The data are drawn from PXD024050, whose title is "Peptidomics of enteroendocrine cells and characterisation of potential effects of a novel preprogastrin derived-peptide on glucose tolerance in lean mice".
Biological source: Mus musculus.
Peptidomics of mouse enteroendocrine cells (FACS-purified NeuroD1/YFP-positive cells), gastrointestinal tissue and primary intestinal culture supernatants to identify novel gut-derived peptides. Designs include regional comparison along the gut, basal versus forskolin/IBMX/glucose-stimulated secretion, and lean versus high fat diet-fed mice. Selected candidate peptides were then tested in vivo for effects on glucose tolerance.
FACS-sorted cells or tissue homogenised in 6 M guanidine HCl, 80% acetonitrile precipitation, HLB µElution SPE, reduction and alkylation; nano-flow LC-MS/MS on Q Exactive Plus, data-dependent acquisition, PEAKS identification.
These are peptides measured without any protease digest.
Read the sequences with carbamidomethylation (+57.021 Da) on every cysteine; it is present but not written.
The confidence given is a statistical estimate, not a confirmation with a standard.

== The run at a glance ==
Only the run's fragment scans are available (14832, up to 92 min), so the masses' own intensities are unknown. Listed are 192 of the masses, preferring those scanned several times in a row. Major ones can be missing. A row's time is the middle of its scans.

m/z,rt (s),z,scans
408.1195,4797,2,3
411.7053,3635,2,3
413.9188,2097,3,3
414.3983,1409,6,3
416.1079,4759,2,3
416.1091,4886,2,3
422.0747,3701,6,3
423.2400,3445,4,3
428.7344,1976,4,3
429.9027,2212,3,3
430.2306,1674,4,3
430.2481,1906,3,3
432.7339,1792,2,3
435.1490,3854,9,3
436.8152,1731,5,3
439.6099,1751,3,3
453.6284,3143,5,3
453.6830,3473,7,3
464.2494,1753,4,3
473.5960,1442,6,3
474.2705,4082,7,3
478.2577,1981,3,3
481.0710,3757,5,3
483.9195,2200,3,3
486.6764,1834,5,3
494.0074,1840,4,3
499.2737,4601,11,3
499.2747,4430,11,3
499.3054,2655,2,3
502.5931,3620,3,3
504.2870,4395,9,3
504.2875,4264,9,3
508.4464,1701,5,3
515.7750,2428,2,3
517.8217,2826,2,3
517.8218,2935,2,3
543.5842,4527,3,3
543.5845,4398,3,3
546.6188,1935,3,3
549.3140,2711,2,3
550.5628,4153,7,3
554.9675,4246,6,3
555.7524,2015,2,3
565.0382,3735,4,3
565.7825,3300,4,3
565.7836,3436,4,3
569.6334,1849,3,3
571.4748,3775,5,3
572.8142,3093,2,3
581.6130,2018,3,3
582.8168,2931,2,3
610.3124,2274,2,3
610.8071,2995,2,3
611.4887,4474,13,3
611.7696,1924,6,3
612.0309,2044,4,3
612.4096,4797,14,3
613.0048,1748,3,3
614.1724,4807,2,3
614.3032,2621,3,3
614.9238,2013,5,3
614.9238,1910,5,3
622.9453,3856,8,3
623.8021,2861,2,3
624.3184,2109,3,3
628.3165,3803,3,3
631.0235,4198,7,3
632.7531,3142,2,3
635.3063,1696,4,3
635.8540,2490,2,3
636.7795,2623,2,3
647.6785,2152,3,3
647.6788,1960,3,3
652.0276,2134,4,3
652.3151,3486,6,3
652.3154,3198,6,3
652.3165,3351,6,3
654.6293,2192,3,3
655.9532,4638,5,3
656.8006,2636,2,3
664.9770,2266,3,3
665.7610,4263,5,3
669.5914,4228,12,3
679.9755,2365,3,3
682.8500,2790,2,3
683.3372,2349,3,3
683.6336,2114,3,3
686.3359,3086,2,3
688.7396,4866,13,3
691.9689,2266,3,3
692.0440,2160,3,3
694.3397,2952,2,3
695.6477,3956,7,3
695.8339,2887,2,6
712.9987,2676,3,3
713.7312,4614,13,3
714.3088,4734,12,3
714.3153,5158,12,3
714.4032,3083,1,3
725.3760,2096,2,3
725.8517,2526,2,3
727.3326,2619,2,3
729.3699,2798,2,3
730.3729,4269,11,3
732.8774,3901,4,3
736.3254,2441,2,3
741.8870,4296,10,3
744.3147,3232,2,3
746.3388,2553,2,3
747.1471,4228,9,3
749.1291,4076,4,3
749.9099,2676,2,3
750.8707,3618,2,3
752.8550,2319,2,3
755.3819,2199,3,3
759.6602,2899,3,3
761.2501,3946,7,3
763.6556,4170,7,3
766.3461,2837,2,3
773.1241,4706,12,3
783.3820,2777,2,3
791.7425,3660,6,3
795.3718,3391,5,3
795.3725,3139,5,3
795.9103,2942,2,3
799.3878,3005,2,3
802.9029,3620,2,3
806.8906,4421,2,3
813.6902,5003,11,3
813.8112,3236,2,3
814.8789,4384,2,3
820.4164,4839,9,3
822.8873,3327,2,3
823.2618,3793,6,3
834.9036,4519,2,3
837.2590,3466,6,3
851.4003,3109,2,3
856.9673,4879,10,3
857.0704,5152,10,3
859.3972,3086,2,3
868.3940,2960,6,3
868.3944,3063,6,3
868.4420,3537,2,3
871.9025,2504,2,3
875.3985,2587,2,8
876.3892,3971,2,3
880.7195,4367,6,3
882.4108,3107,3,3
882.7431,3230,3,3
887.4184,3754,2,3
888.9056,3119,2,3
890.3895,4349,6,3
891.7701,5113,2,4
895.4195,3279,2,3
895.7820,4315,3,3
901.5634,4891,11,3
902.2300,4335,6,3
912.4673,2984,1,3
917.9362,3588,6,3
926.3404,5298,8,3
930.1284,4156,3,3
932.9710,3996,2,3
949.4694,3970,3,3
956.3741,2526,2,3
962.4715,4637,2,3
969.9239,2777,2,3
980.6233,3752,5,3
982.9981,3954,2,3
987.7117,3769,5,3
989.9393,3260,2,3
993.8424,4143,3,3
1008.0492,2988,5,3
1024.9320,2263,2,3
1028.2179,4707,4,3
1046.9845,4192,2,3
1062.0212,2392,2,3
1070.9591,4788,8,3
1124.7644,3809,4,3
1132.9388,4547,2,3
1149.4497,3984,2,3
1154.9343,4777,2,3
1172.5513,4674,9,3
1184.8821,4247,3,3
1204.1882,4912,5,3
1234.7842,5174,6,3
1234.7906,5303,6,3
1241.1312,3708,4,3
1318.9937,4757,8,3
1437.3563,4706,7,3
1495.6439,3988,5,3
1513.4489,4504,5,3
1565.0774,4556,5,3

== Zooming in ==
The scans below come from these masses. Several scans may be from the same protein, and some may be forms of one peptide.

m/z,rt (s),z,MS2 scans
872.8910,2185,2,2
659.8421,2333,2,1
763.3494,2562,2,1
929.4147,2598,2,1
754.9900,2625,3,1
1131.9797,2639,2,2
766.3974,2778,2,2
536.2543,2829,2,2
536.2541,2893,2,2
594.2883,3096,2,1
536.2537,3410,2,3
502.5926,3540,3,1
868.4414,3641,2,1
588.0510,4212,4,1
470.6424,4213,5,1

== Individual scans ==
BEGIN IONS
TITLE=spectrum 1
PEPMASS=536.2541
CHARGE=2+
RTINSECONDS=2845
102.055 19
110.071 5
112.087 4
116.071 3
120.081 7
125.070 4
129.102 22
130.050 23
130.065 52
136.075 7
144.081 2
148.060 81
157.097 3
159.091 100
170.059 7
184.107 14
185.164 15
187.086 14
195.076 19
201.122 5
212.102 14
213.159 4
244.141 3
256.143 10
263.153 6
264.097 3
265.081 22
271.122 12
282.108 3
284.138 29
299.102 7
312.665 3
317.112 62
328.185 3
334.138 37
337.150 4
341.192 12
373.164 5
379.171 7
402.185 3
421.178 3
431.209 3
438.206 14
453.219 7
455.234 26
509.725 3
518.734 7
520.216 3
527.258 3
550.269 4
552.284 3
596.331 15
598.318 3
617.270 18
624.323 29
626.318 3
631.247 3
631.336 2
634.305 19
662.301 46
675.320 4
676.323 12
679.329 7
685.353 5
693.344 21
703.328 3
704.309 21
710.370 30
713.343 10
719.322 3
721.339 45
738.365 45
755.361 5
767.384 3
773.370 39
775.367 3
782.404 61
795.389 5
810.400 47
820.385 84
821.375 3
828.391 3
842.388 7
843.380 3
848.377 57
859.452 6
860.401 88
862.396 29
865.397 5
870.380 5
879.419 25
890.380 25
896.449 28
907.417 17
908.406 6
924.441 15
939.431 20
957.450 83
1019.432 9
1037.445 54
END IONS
Peptide call: NPSRPWWE
Confidence: confident
Alternative assignments: none in contention
Protein: Pancreatic alpha-amylase 2a5 (Amy2a5, P00688)
Marked peaks: 102.055 [E immonium], 112.087 [R-NH3 immonium], 130.050 [y1-H2O], 148.060 [y1], 159.091 [W immonium], 184.107 [a2], 195.076 [b2-NH3], 212.102 [b2], 244.141 [internal-SR], 256.143 [internal-PW-CO], 282.108 [b3-NH3], 284.138 [internal-PW], 334.138 [y2], 341.192 [internal-PSR], 373.164 [internal-WW], 438.206 [b4-NH3], 455.234 [b4], 520.216 [y3], 552.284 [b5], 617.270 [y4], 624.323 [internal-PSRPW], 626.318 [internal-RPWW], 710.370 [a6], 721.339 [b6-NH3], 738.365 [b6], 755.361 [y5-H2O], 773.370 [y5], 810.400 [internal-PSRPWW], 842.388 [y6-H2O], 843.380 [y6-NH3], 860.401 [y6], 896.449 [a7], 907.417 [b7-NH3], 924.441 [b7], 957.450 [y7]

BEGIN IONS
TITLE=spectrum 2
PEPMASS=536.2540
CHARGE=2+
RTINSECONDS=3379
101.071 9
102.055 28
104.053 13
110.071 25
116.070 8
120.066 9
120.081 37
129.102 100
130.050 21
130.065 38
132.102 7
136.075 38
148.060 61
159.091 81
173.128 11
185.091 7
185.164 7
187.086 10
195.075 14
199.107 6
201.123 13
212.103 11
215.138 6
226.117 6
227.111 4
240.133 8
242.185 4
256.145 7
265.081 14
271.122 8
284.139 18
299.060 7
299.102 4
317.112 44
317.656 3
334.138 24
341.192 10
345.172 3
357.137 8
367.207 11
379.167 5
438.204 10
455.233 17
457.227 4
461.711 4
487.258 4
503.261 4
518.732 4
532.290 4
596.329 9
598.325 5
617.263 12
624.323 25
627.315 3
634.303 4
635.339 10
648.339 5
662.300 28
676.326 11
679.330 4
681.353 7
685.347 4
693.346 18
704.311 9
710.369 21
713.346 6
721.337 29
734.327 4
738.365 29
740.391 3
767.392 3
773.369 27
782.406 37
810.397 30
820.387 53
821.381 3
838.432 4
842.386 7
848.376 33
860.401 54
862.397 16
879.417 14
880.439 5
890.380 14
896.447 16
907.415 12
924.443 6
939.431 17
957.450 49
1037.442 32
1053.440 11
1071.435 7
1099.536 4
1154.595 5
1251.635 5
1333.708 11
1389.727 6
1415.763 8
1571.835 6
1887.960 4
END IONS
Same precursor as scan 1, but 9 min later. Shared peaks include that scan's b6, b7, y1, y2, y4, y5, y6 and y7.
Peptide call: NPSRPWWE
Confidence: fairly confident
Alternative assignments: none in contention
Protein: Pancreatic alpha-amylase 2a5 (Amy2a5, P00688)
Marked peaks: 102.055 [E immonium], 130.050 [y1-H2O], 148.060 [y1], 159.091 [W immonium], 195.075 [b2-NH3], 212.103 [b2], 334.138 [y2], 341.192 [internal-PSR], 438.204 [b4-NH3], 455.233 [b4], 617.263 [y4], 624.323 [internal-PSRPW], 710.369 [a6], 721.337 [b6-NH3], 738.365 [b6], 773.369 [y5], 810.397 [internal-PSRPWW], 842.386 [y6-H2O], 860.401 [y6], 896.447 [a7], 907.415 [b7-NH3], 924.443 [b7], 957.450 [y7]

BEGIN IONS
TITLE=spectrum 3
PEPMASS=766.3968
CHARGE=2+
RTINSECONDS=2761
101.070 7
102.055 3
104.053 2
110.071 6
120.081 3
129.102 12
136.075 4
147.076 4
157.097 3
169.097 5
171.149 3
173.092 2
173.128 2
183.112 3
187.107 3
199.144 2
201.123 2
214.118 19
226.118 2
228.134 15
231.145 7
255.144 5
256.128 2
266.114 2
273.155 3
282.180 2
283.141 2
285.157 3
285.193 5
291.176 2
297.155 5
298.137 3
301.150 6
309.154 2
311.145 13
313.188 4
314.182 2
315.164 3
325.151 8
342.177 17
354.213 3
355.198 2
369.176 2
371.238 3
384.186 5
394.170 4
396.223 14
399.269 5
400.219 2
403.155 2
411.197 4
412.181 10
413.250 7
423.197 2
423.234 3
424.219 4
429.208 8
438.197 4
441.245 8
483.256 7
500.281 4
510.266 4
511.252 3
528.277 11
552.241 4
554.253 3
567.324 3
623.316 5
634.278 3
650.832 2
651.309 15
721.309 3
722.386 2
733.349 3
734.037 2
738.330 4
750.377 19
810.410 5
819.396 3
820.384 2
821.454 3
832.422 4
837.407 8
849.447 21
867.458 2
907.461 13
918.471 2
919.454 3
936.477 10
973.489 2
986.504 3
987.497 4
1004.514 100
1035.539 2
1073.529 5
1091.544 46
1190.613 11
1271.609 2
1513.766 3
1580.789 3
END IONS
Peptide call: GGVQVSPPNENVVVH
Confidence: confident
Alternative assignments: none in contention
Protein: Pancreatic alpha-amylase 2a5 (Amy2a5, P00688)
Marked peaks: 101.070 [Q immonium], 102.055 [E immonium], 110.071 [H immonium], 129.102 [internal-GV-CO], 157.097 [internal-GV], 169.097 [internal-VS-H2O], 171.149 [internal-VV-CO], 187.107 [internal-VS], 199.144 [internal-VV], 214.118 [b3], 228.134 [internal-VQ], 255.144 [y2], 285.157 [internal-GVQ], 297.155 [internal-QVS-H2O], 309.154 [internal-PPN], 313.188 [internal-NVV], 314.182 [a4], 315.164 [internal-QVS], 325.151 [b4-NH3], 342.177 [b4], 354.213 [y3], 413.250 [a5], 423.234 [b5-H2O], 424.219 [b5-NH3], 438.197 [internal-PPNE], 441.245 [b5], 500.281 [a6], 510.266 [b6-H2O], 511.252 [b6-NH3], 528.277 [b6], 552.241 [internal-PPNEN], 554.253 [internal-PNENV], 567.324 [y5], 650.832 [y12-H2O^2+], 651.309 [internal-PPNENV], 722.386 [b8], 810.410 [y7], 819.396 [b9-NH3], 907.461 [y8], 986.504 [y9-H2O], 987.497 [y9-NH3], 1004.514 [y9], 1073.529 [y10-H2O], 1091.544 [y10], 1190.613 [y11]

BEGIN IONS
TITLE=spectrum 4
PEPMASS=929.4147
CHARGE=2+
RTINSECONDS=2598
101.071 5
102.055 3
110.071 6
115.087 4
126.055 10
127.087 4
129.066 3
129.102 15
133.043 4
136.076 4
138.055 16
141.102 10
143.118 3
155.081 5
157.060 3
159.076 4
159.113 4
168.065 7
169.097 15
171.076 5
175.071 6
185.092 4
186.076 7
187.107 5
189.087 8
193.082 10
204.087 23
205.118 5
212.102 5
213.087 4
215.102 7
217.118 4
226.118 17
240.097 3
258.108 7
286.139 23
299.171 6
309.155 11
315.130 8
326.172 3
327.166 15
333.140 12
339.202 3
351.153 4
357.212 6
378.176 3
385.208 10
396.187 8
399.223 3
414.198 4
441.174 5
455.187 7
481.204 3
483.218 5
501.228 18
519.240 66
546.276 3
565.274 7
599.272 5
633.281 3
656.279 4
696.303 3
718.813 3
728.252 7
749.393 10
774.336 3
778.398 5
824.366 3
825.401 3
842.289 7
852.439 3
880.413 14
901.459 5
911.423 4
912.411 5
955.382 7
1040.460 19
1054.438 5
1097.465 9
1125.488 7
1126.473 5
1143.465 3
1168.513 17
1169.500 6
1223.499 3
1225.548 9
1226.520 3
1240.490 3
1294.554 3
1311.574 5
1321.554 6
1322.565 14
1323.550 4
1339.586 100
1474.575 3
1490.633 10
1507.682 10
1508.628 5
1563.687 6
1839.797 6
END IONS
Peptide call: VDAVINHMCGAGNPAGTSS
Confidence: confident
Alternative assignments: none in contention
Protein: Pancreatic alpha-amylase 2a5 (Amy2a5, P00688)
Marked peaks: 101.071 [internal-GA-CO], 110.071 [H immonium], 129.066 [internal-GA], 133.043 [C(cam) immonium], 141.102 [internal-PA-CO], 159.076 [internal-GT], 169.097 [internal-PA], 171.076 [internal-TS-H2O], 175.071 [y2-H2O], 187.107 [a2], 189.087 [internal-TS], 193.082 [y2], 212.102 [internal-NP], 215.102 [b2], 226.118 [internal-PAG], 286.139 [b3], 327.166 [internal-PAGT], 333.140 [y4-H2O], 351.153 [y4], 357.212 [a4], 385.208 [b4], 399.223 [internal-DAVI], 414.198 [internal-PAGTS], 501.228 [y6-H2O], 519.240 [y6], 633.281 [y7], 718.813 [b14^2+], 749.393 [b7], 774.336 [b16-NH3^2+], 824.366 [b17-H2O^2+], 1040.460 [b9], 1168.513 [b11], 1225.548 [b12], 1322.565 [b13-NH3], 1339.586 [b13], 1490.633 [b15-NH3], 1507.682 [b15]

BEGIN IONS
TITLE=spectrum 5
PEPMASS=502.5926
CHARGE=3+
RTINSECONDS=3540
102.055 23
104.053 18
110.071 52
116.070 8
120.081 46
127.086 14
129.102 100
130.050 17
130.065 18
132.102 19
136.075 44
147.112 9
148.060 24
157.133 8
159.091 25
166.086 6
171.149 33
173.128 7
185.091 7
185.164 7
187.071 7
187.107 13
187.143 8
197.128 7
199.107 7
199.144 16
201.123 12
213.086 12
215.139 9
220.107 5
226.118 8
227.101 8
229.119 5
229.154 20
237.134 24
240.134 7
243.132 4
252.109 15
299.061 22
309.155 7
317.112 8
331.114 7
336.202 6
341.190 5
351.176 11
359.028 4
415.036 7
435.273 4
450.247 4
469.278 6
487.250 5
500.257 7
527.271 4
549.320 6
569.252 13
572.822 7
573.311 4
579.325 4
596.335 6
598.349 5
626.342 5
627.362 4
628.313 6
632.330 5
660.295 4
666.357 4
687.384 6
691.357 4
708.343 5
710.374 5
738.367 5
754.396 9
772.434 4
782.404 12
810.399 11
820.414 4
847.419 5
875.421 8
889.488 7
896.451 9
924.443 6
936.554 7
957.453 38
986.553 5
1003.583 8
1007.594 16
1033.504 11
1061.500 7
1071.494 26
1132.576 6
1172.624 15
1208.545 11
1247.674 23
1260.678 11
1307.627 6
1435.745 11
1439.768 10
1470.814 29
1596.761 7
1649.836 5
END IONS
Against scan 1, the neutral mass is about 434.26 Da heavier. Recurring here: scan 1's y1 and y7. Shifted by that mass: that scan's b4 to 889.488 (b8 here), b5 to 986.553 (b9 here), b6 to 1172.624 (b10 here).
Peptide call: VVVHNPSRPWWE
Confidence: confident
Alternative assignments: none in contention
Protein: Pancreatic alpha-amylase 2a5 (Amy2a5, P00688)
Marked peaks: 102.055 [E immonium], 110.071 [H immonium], 130.050 [y1-H2O], 148.060 [y1], 159.091 [W immonium], 171.149 [a2], 199.144 [b2], 336.202 [internal-VVH], 341.190 [internal-PSR], 351.176 [internal-VHN], 435.273 [b4], 450.247 [internal-VVHN], 527.271 [internal-SRPW], 549.320 [b5], 810.399 [internal-PSRPWW], 889.488 [b8], 957.453 [y7], 986.553 [b9], 1071.494 [y8], 1172.624 [b10], 1208.545 [y9], 1307.627 [y10]

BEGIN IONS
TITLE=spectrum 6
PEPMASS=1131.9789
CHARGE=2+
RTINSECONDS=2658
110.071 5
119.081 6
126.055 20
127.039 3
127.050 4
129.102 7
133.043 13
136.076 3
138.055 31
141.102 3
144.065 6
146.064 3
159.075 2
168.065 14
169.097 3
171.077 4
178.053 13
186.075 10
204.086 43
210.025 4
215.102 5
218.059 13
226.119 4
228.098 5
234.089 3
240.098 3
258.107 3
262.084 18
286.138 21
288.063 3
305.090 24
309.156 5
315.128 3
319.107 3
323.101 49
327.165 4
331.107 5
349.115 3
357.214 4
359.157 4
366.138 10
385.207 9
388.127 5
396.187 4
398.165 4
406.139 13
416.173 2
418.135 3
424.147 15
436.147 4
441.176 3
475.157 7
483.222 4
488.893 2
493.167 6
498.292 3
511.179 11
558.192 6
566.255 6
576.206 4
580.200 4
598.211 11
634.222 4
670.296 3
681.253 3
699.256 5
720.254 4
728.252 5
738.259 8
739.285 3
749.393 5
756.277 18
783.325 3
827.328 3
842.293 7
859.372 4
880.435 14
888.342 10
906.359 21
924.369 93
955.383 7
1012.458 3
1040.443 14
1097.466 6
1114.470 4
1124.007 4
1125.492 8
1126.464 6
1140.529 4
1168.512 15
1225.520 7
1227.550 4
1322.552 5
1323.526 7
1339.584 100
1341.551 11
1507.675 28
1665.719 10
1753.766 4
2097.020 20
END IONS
Compared with scan 4, the neutral mass is about 405.13 Da heavier. Recurring here: that scan's b2, b3, b4, b7, b11, b13 and b15. Shifted by that mass: that scan's y2 to 598.211 (y6 here), y4 to 756.277 (y8 here), y6 to 924.369 (y10 here).
Peptide call: VDAVINHMCGAGNPAGTSSTCGS
Confidence: confident
Alternative assignments: none in contention
Protein: Pancreatic alpha-amylase 2a5 (Amy2a5, P00688)
Marked peaks: 110.071 [H immonium], 133.043 [C(cam) immonium], 141.102 [internal-PA-CO], 159.075 [internal-GT], 169.097 [internal-PA], 215.102 [b2], 218.059 [internal-CG], 226.119 [internal-PAG], 234.089 [internal-TC-CO], 262.084 [internal-TC], 286.138 [b3], 305.090 [y3-H2O], 319.107 [internal-TCG], 323.101 [y3], 327.165 [internal-PAGT], 331.107 [internal-STC-H2O], 349.115 [internal-STC], 357.214 [a4], 385.207 [b4], 406.139 [y4-H2O], 424.147 [y4], 436.147 [internal-SSTC], 493.167 [y5-H2O], 498.292 [b5], 511.179 [y5], 580.200 [y6-H2O], 598.211 [y6], 670.296 [b13^2+], 681.253 [y7-H2O], 699.256 [y7], 738.259 [y8-H2O], 749.393 [b7], 756.277 [y8], 880.435 [b8], 906.359 [y10-H2O], 924.369 [y10], 1140.529 [a11], 1168.512 [b11], 1322.552 [b13-NH3], 1339.584 [b13], 1507.675 [b15], 1665.719 [b17]

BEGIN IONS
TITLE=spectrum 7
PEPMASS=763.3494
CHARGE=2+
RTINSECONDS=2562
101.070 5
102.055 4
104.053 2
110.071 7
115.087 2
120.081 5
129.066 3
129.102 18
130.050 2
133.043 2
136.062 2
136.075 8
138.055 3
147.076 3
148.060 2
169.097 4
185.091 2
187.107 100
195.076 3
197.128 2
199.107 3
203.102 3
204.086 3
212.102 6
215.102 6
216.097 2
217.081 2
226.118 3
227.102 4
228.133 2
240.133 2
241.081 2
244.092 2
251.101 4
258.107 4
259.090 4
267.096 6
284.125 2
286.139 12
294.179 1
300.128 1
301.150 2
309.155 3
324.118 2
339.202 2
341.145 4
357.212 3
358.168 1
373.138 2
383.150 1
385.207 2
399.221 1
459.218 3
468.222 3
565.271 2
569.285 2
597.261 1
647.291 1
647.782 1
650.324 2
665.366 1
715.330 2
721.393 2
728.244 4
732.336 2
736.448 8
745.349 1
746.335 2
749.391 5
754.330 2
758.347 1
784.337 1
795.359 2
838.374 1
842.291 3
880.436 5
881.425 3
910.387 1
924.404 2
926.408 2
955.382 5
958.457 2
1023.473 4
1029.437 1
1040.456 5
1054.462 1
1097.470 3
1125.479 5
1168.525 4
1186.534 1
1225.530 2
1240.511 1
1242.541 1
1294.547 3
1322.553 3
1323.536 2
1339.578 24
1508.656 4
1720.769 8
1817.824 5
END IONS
Compared with scan 4, this peptide measures about 332.13 Da lighter. Recurring here: that scan's b2, b3, b4, b7, b9, b11, b12 and b13. Moved by the same mass: that scan's y6 to 187.107 (y2 here), y7 to 301.150 (y3 here).
Peptide call: VDAVINHMCGAGNPA
Confidence: confident
Alternative assignments: none in contention
Protein: Pancreatic alpha-amylase 2a5 (Amy2a5, P00688)
Marked peaks: 101.070 [internal-GA-CO], 104.053 [M immonium], 110.071 [H immonium], 129.066 [internal-GA], 133.043 [C(cam) immonium], 169.097 [y2-H2O], 187.107 [y2], 212.102 [internal-NP], 215.102 [b2], 228.133 [internal-IN], 284.125 [y3-NH3], 286.139 [b3], 300.128 [internal-GAGN], 301.150 [y3], 341.145 [y4-NH3], 357.212 [a4], 358.168 [y4], 383.150 [internal-NHM], 385.207 [b4], 399.221 [internal-DAVI], 647.782 [y13-NH3^2+], 721.393 [a7], 749.391 [b7], 754.330 [p-H2O^2+], 880.436 [b8], 1040.456 [b9], 1097.470 [b10], 1168.525 [b11], 1225.530 [b12], 1294.547 [y13-NH3], 1322.553 [b13-NH3], 1339.578 [b13]

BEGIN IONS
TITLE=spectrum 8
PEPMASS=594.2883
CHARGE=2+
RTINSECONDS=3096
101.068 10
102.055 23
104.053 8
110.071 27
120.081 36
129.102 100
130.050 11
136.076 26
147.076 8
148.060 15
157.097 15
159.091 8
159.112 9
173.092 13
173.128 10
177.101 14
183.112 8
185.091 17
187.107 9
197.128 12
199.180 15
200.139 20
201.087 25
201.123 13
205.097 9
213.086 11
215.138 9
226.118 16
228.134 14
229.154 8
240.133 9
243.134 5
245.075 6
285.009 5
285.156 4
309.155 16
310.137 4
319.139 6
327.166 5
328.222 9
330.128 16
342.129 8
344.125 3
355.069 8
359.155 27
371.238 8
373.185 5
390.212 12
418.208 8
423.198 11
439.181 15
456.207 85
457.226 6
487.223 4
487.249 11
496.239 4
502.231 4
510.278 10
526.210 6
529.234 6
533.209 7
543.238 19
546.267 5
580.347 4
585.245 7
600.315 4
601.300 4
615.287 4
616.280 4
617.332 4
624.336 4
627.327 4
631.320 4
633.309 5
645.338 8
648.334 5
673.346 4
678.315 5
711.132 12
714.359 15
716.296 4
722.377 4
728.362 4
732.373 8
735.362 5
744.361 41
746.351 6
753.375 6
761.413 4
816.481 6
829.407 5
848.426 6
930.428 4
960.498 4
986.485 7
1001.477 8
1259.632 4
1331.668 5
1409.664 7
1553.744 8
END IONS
Peptide call: GFGGVQVSPPNE
Confidence: confident
Alternative assignments: none in contention
Protein: Pancreatic alpha-amylase 2a5 (Amy2a5, P00688)
Marked peaks: 102.055 [E immonium], 120.081 [F immonium], 130.050 [y1-H2O], 148.060 [y1], 177.101 [a2], 205.097 [b2], 245.075 [y2-NH3], 285.156 [internal-GVQ], 309.155 [internal-PPN], 319.139 [b4], 342.129 [y3-NH3], 359.155 [y3], 390.212 [a5], 418.208 [b5], 439.181 [y4-NH3], 456.207 [y4], 526.210 [y5-NH3], 529.234 [b6-NH3], 543.238 [y5], 546.267 [b6], 627.327 [b7-H2O], 645.338 [b7], 714.359 [b8-H2O], 732.373 [b8]

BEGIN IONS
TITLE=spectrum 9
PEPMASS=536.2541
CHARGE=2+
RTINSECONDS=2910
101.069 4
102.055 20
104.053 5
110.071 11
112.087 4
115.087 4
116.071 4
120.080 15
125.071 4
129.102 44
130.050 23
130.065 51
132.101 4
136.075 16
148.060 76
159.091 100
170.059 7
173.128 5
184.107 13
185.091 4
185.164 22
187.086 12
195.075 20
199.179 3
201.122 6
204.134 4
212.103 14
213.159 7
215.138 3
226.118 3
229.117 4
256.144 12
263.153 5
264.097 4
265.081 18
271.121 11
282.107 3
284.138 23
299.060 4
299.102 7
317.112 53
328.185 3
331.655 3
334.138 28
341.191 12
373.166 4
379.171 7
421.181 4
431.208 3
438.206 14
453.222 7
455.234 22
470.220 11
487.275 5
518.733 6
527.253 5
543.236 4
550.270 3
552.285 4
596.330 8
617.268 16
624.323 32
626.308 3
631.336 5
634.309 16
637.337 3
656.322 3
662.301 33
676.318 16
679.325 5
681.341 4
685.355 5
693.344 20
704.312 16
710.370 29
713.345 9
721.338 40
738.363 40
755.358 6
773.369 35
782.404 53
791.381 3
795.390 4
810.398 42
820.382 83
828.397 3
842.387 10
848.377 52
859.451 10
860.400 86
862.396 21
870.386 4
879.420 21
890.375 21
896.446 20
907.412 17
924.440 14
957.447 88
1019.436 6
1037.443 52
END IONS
Same precursor as scan 1. The peaks in common include that scan's b6, b7, y1, y2, y4, y5, y6 and y7.
Peptide call: NPSRPWWE
Confidence: confident
Alternative assignments: none in contention
Protein: Pancreatic alpha-amylase 2a5 (Amy2a5, P00688)
Marked peaks: 102.055 [E immonium], 112.087 [R-NH3 immonium], 130.050 [y1-H2O], 148.060 [y1], 159.091 [W immonium], 184.107 [a2], 195.075 [b2-NH3], 212.103 [b2], 282.107 [b3-NH3], 334.138 [y2], 341.191 [internal-PSR], 438.206 [b4-NH3], 455.234 [b4], 470.220 [y7-H2O^2+], 552.285 [b5], 617.268 [y4], 624.323 [internal-PSRPW], 710.370 [a6], 721.338 [b6-NH3], 738.363 [b6], 755.358 [y5-H2O], 773.369 [y5], 810.398 [internal-PSRPWW], 842.387 [y6-H2O], 860.400 [y6], 896.446 [a7], 907.412 [b7-NH3], 924.440 [b7], 957.447 [y7]

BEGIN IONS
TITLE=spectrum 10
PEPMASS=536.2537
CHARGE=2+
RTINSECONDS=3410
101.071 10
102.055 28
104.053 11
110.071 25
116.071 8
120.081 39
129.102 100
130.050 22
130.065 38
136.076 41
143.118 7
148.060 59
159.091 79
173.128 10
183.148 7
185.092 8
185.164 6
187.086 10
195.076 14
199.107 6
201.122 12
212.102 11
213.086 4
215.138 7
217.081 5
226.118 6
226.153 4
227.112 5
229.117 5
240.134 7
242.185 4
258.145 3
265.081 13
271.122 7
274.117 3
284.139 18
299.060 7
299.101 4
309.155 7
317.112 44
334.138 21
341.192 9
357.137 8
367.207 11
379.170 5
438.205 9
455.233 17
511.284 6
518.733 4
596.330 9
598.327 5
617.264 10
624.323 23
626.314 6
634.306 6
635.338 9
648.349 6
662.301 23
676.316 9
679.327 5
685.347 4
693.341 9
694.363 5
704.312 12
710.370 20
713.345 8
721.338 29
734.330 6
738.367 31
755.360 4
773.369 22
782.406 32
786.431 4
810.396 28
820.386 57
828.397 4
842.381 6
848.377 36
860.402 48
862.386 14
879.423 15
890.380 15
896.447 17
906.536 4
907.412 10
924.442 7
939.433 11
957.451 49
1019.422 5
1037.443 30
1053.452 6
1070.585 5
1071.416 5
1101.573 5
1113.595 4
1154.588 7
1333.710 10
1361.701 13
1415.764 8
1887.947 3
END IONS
The same precursor as scan 2. The peaks in common include scan 2's b6, b7, y1, y2, y4, y5, y6 and y7.
Peptide call: NPSRPWWE
Confidence: confident
Alternative assignments: none in contention
Protein: Pancreatic alpha-amylase 2a5 (Amy2a5, P00688)
Marked peaks: 102.055 [E immonium], 130.050 [y1-H2O], 148.060 [y1], 159.091 [W immonium], 195.076 [b2-NH3], 212.102 [b2], 334.138 [y2], 341.192 [internal-PSR], 438.205 [b4-NH3], 455.233 [b4], 617.264 [y4], 624.323 [internal-PSRPW], 626.314 [internal-RPWW], 710.370 [a6], 721.338 [b6-NH3], 738.367 [b6], 755.360 [y5-H2O], 773.369 [y5], 810.396 [internal-PSRPWW], 842.381 [y6-H2O], 860.402 [y6], 896.447 [a7], 907.412 [b7-NH3], 924.442 [b7], 939.433 [y7-H2O], 957.451 [y7]

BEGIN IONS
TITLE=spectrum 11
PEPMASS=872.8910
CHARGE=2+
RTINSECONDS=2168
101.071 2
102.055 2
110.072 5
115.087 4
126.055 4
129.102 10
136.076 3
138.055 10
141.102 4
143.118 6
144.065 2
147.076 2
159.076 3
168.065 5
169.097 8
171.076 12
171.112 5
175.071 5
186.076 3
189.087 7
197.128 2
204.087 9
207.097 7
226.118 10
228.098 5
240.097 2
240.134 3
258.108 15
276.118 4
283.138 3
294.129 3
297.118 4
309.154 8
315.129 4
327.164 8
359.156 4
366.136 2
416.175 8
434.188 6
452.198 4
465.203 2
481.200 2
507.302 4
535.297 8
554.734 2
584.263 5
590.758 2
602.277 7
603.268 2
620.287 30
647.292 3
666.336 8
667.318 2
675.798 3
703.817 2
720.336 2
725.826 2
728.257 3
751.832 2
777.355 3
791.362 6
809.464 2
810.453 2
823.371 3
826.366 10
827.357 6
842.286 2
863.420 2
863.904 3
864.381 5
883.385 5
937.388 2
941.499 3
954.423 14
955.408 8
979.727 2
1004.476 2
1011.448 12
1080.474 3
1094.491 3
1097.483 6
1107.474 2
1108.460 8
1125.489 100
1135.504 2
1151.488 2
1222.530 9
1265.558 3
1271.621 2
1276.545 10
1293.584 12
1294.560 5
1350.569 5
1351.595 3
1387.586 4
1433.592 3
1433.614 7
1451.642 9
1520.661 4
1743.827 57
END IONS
Peptide call: AVINHMCGAGNPAGTSST
Confidence: confident
Alternative assignments: none in contention
Protein: Pancreatic alpha-amylase 2a5 (Amy2a5, P00688)
Marked peaks: 102.055 [y1-H2O], 110.072 [H immonium], 141.102 [internal-PA-CO], 143.118 [a2], 147.076 [internal-SS-CO], 159.076 [internal-GT], 169.097 [internal-PA], 171.112 [b2], 175.071 [internal-SS], 189.087 [y2-H2O], 207.097 [y2], 226.118 [internal-PAG], 276.118 [y3-H2O], 283.138 [internal-NPA], 294.129 [y3], 327.164 [internal-PAGT], 434.188 [y5-H2O], 452.198 [y5], 507.302 [a5], 535.297 [b5], 554.734 [b11-NH3^2+], 602.277 [y7-H2O], 603.268 [b12-NH3^2+], 620.287 [y7], 647.292 [b13^2+], 666.336 [b6], 675.798 [b14^2+], 826.366 [b7], 864.381 [p-NH3^2+], 883.385 [b8], 954.423 [b9], 1011.448 [b10], 1107.474 [b11-H2O], 1108.460 [b11-NH3], 1125.489 [b11], 1222.530 [b12], 1276.545 [b13-NH3], 1293.584 [b13], 1451.642 [b15], 1520.661 [b16-H2O]

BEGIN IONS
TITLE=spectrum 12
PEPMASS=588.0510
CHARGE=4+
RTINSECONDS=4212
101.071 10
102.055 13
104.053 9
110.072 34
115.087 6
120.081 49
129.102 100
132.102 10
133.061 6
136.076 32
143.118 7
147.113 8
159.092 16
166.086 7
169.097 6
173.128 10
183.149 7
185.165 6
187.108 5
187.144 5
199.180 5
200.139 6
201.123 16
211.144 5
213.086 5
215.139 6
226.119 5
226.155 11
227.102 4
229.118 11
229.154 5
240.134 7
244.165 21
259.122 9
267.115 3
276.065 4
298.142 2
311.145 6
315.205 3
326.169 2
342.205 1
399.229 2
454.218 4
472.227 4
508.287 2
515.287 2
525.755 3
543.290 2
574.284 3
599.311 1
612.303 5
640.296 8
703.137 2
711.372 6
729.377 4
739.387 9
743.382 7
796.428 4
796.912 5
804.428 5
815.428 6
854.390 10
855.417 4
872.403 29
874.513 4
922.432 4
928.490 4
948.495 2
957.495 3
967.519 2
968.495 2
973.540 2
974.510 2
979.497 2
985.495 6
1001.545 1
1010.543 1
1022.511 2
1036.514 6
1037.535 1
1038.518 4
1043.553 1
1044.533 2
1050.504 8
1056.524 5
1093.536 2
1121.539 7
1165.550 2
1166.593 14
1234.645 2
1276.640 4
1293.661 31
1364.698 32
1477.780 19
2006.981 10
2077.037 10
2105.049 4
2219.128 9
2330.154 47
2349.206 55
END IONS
Peptide call: EWRWVDIAKECERYLAPK
Confidence: confident
Alternative assignments: none in contention
Protein: Pancreatic alpha-amylase 2a5 (Amy2a5, P00688)
Marked peaks: 102.055 [a1], 129.102 [y1-H2O], 136.076 [Y immonium], 147.113 [y1], 159.092 [W immonium], 226.155 [y2-H2O], 244.165 [y2], 315.205 [y3], 454.218 [b3-H2O], 472.227 [b3], 574.284 [y9-H2O^2+], 640.296 [b4-H2O], 739.387 [y12^2+], 796.912 [y13^2+], 854.390 [b6-H2O], 872.403 [b6], 957.495 [a7], 985.495 [b7], 1036.514 [y8], 1038.518 [b8-H2O], 1056.524 [b8], 1093.536 [b17-NH3^2+], 1165.550 [y9], 1166.593 [b9-H2O], 1276.640 [y10-NH3], 1293.661 [y10], 1364.698 [y11], 1477.780 [y12]

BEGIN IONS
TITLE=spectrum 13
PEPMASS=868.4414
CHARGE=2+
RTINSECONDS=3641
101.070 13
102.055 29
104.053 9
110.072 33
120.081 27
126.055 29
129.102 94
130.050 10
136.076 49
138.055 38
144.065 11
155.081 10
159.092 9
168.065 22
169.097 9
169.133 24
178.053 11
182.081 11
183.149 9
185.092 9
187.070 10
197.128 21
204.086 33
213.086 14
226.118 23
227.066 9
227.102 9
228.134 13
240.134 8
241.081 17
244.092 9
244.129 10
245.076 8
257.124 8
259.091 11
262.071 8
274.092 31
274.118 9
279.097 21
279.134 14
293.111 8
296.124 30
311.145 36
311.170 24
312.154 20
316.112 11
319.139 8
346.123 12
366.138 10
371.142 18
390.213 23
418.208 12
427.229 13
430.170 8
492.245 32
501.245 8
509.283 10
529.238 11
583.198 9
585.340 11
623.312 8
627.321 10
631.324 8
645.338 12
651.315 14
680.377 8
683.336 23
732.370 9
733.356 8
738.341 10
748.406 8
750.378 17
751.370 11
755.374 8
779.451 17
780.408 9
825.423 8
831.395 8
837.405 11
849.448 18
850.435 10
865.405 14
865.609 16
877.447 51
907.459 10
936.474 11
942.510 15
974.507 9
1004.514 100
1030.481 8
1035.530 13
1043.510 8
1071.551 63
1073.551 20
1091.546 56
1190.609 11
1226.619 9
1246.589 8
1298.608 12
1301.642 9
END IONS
Compared with scan 3, the neutral mass is about 204.09 Da heavier. The peaks in common include scan 3's y8, y9, y10 and y11. Shifted by that mass: scan 3's b3 to 418.208 (b5 here), b5 to 645.338 (b7 here), b6 to 732.370 (b8 here).
Peptide call: GFGGVQVSPPNENVVVH
Confidence: fairly confident
Alternative assignments: none in contention
Protein: Pancreatic alpha-amylase 2a5 (Amy2a5, P00688)
Marked peaks: 101.070 [Q immonium], 102.055 [E immonium], 110.072 [H immonium], 120.081 [F immonium], 319.139 [b4], 390.213 [a5], 418.208 [b5], 529.238 [b6-NH3], 627.321 [b7-H2O], 645.338 [b7], 732.370 [b8], 907.459 [y8], 1004.514 [y9], 1091.546 [y10], 1190.609 [y11], 1301.642 [y12-NH3]

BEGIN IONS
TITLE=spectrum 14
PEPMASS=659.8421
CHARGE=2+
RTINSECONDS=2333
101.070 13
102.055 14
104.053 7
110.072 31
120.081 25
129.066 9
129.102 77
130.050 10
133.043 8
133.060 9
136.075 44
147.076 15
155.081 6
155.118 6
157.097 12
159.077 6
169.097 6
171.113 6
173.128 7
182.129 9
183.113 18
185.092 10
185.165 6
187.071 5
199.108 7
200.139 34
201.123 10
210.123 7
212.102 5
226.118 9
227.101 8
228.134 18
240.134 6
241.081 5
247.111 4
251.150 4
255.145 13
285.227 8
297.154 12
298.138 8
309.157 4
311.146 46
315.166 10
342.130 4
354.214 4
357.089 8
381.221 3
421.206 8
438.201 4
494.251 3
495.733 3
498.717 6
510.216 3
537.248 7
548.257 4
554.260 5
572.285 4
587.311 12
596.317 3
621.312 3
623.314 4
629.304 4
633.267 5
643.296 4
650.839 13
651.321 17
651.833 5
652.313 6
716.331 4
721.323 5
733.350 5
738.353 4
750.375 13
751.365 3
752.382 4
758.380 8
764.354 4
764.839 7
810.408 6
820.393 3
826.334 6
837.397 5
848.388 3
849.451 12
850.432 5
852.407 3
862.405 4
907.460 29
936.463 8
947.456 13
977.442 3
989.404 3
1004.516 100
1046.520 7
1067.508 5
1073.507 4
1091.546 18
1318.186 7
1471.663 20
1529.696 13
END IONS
Relative to scan 3, the neutral mass is about 213.11 Da lighter. Shared peaks include that scan's y2, y3, y7, y8, y9 and y10. Shifted by that mass: that scan's b5 to 228.134 (b2 here), b6 to 315.166 (b3 here).
Peptide call: QVSPPNENVVVH
Confidence: confident
Alternative assignments: none in contention
Protein: Pancreatic alpha-amylase 2a5 (Amy2a5, P00688)
Marked peaks: 101.070 [a1], 102.055 [E immonium], 110.072 [H immonium], 200.139 [a2], 210.123 [b2-H2O], 228.134 [b2], 255.145 [y2], 297.154 [b3-H2O], 298.138 [b3-NH3], 309.157 [internal-PPN], 315.166 [b3], 354.214 [y3], 438.201 [internal-PPNE], 494.251 [y9-NH3^2+], 554.260 [internal-PNENV], 623.314 [b6], 650.839 [p-H2O^2+], 651.321 [p-NH3^2+], 810.408 [y7], 848.388 [b8-H2O], 907.460 [y8], 947.456 [b9-H2O], 1004.516 [y9], 1046.520 [b10-H2O], 1091.546 [y10]

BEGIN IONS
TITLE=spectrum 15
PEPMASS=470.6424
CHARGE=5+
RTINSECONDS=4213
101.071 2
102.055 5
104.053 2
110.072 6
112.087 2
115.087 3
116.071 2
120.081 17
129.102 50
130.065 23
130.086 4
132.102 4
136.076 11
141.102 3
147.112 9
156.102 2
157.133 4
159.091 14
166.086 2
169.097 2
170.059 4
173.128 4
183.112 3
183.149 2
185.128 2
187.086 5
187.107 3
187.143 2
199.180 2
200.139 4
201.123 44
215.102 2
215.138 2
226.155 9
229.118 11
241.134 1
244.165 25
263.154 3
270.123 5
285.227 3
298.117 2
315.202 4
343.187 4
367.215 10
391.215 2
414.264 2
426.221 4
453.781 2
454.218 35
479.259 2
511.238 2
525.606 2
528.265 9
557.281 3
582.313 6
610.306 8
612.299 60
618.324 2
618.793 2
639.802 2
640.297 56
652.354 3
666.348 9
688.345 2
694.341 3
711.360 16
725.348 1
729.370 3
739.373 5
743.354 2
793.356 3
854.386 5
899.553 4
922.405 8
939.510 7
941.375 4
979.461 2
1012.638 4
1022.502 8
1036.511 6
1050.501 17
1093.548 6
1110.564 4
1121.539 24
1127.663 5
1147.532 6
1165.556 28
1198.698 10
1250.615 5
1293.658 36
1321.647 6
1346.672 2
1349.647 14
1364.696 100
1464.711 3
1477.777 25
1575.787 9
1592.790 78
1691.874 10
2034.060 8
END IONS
Same neutral mass as scan 12, at another charge and at about the same time. Recurring here: that scan's y1, y2, y3, y9, y10, y11 and y12.
Peptide call: EWRWVDIAKECERYLAPK
Confidence: confident
Alternative assignments: none in contention
Protein: Pancreatic alpha-amylase 2a5 (Amy2a5, P00688)
Marked peaks: 102.055 [a1], 112.087 [R-NH3 immonium], 129.102 [y1-H2O], 130.086 [y1-NH3], 136.076 [Y immonium], 141.102 [internal-AP-CO], 147.112 [y1], 157.133 [internal-IA-CO], 159.091 [W immonium], 169.097 [internal-AP], 185.128 [internal-IA], 187.107 [internal-VD-CO], 200.139 [internal-AK], 201.123 [internal-DI-CO], 215.102 [internal-VD], 226.155 [y2-H2O], 229.118 [internal-DI], 244.165 [y2], 298.117 [b2-H2O], 315.202 [y3], 343.187 [internal-WR], 454.218 [b3-H2O], 557.281 [internal-RWVD], 640.297 [b4-H2O], 793.356 [b12-NH3^2+], 854.386 [b6-H2O], 1110.564 [y17^2+], 1165.556 [y9], 1293.658 [y10], 1346.672 [y11-H2O], 1364.696 [y11], 1477.777 [y12], 1575.787 [y13-NH3], 1691.874 [y14], 2034.060 [y16]

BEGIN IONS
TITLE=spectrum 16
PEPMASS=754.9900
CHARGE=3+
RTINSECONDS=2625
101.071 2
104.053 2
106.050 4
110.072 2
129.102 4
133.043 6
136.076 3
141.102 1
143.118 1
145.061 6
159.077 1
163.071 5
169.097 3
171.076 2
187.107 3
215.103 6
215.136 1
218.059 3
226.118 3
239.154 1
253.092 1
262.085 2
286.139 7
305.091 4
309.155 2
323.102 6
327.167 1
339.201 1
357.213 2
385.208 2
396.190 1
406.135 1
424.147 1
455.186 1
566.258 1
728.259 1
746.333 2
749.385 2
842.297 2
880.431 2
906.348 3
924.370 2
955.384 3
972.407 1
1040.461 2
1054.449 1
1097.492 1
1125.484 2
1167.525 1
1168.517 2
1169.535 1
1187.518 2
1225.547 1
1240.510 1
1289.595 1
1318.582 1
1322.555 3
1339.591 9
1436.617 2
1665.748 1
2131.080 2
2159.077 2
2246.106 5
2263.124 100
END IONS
The same neutral mass as scan 6, at another charge. Recurring here: that scan's b7, b8, b11, b13, b17, y3, y4 and y10.
Peptide call: VDAVINHMCGAGNPAGTSSTCGS
Confidence: confident
Alternative assignments: none in contention
Protein: Pancreatic alpha-amylase 2a5 (Amy2a5, P00688)
Marked peaks: 104.053 [M immonium], 106.050 [y1], 110.072 [H immonium], 133.043 [C(cam) immonium], 145.061 [y2-H2O], 163.071 [y2], 187.107 [a2], 215.103 [b2], 226.118 [internal-PAG], 286.139 [b3], 305.091 [y3-H2O], 323.102 [y3], 327.167 [internal-PAGT], 357.213 [a4], 385.208 [b4], 406.135 [y4-H2O], 424.147 [y4], 749.385 [b7], 880.431 [b8], 906.348 [y10-H2O], 924.370 [y10], 1040.461 [b9], 1097.492 [b10], 1168.517 [b11], 1225.547 [b12], 1322.555 [b13-NH3], 1339.591 [b13], 1436.617 [b14], 1665.748 [b17]

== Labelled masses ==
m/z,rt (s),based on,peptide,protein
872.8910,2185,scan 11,AVINHMCGAGNPAGTSST,Amy2a5
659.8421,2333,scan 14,QVSPPNENVVVH,Amy2a5
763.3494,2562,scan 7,VDAVINHMCGAGNPA,Amy2a5
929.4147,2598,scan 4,VDAVINHMCGAGNPAGTSS,Amy2a5
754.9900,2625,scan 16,VDAVINHMCGAGNPAGTSSTCGS,Amy2a5
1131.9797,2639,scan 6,VDAVINHMCGAGNPAGTSSTCGS,Amy2a5
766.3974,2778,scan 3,GGVQVSPPNENVVVH,Amy2a5
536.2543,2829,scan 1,NPSRPWWE,Amy2a5
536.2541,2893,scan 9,NPSRPWWE,Amy2a5
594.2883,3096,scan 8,GFGGVQVSPPNE,Amy2a5
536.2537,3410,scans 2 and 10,NPSRPWWE,Amy2a5
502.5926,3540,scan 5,VVVHNPSRPWWE,Amy2a5
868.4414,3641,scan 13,GFGGVQVSPPNENVVVH,Amy2a5
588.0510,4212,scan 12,EWRWVDIAKECERYLAPK,Amy2a5
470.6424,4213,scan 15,EWRWVDIAKECERYLAPK,Amy2a5

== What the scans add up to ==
- Scans 1, 2, 3, 4, 5, 6, 7, 8, 9, 10, 11, 12, 13, 14, 15 and 16: 11 peptides of Pancreatic alpha-amylase 2a5 (Amy2a5, P00688). These scans cover residues 33-75 and 110-132 of its 508 residues.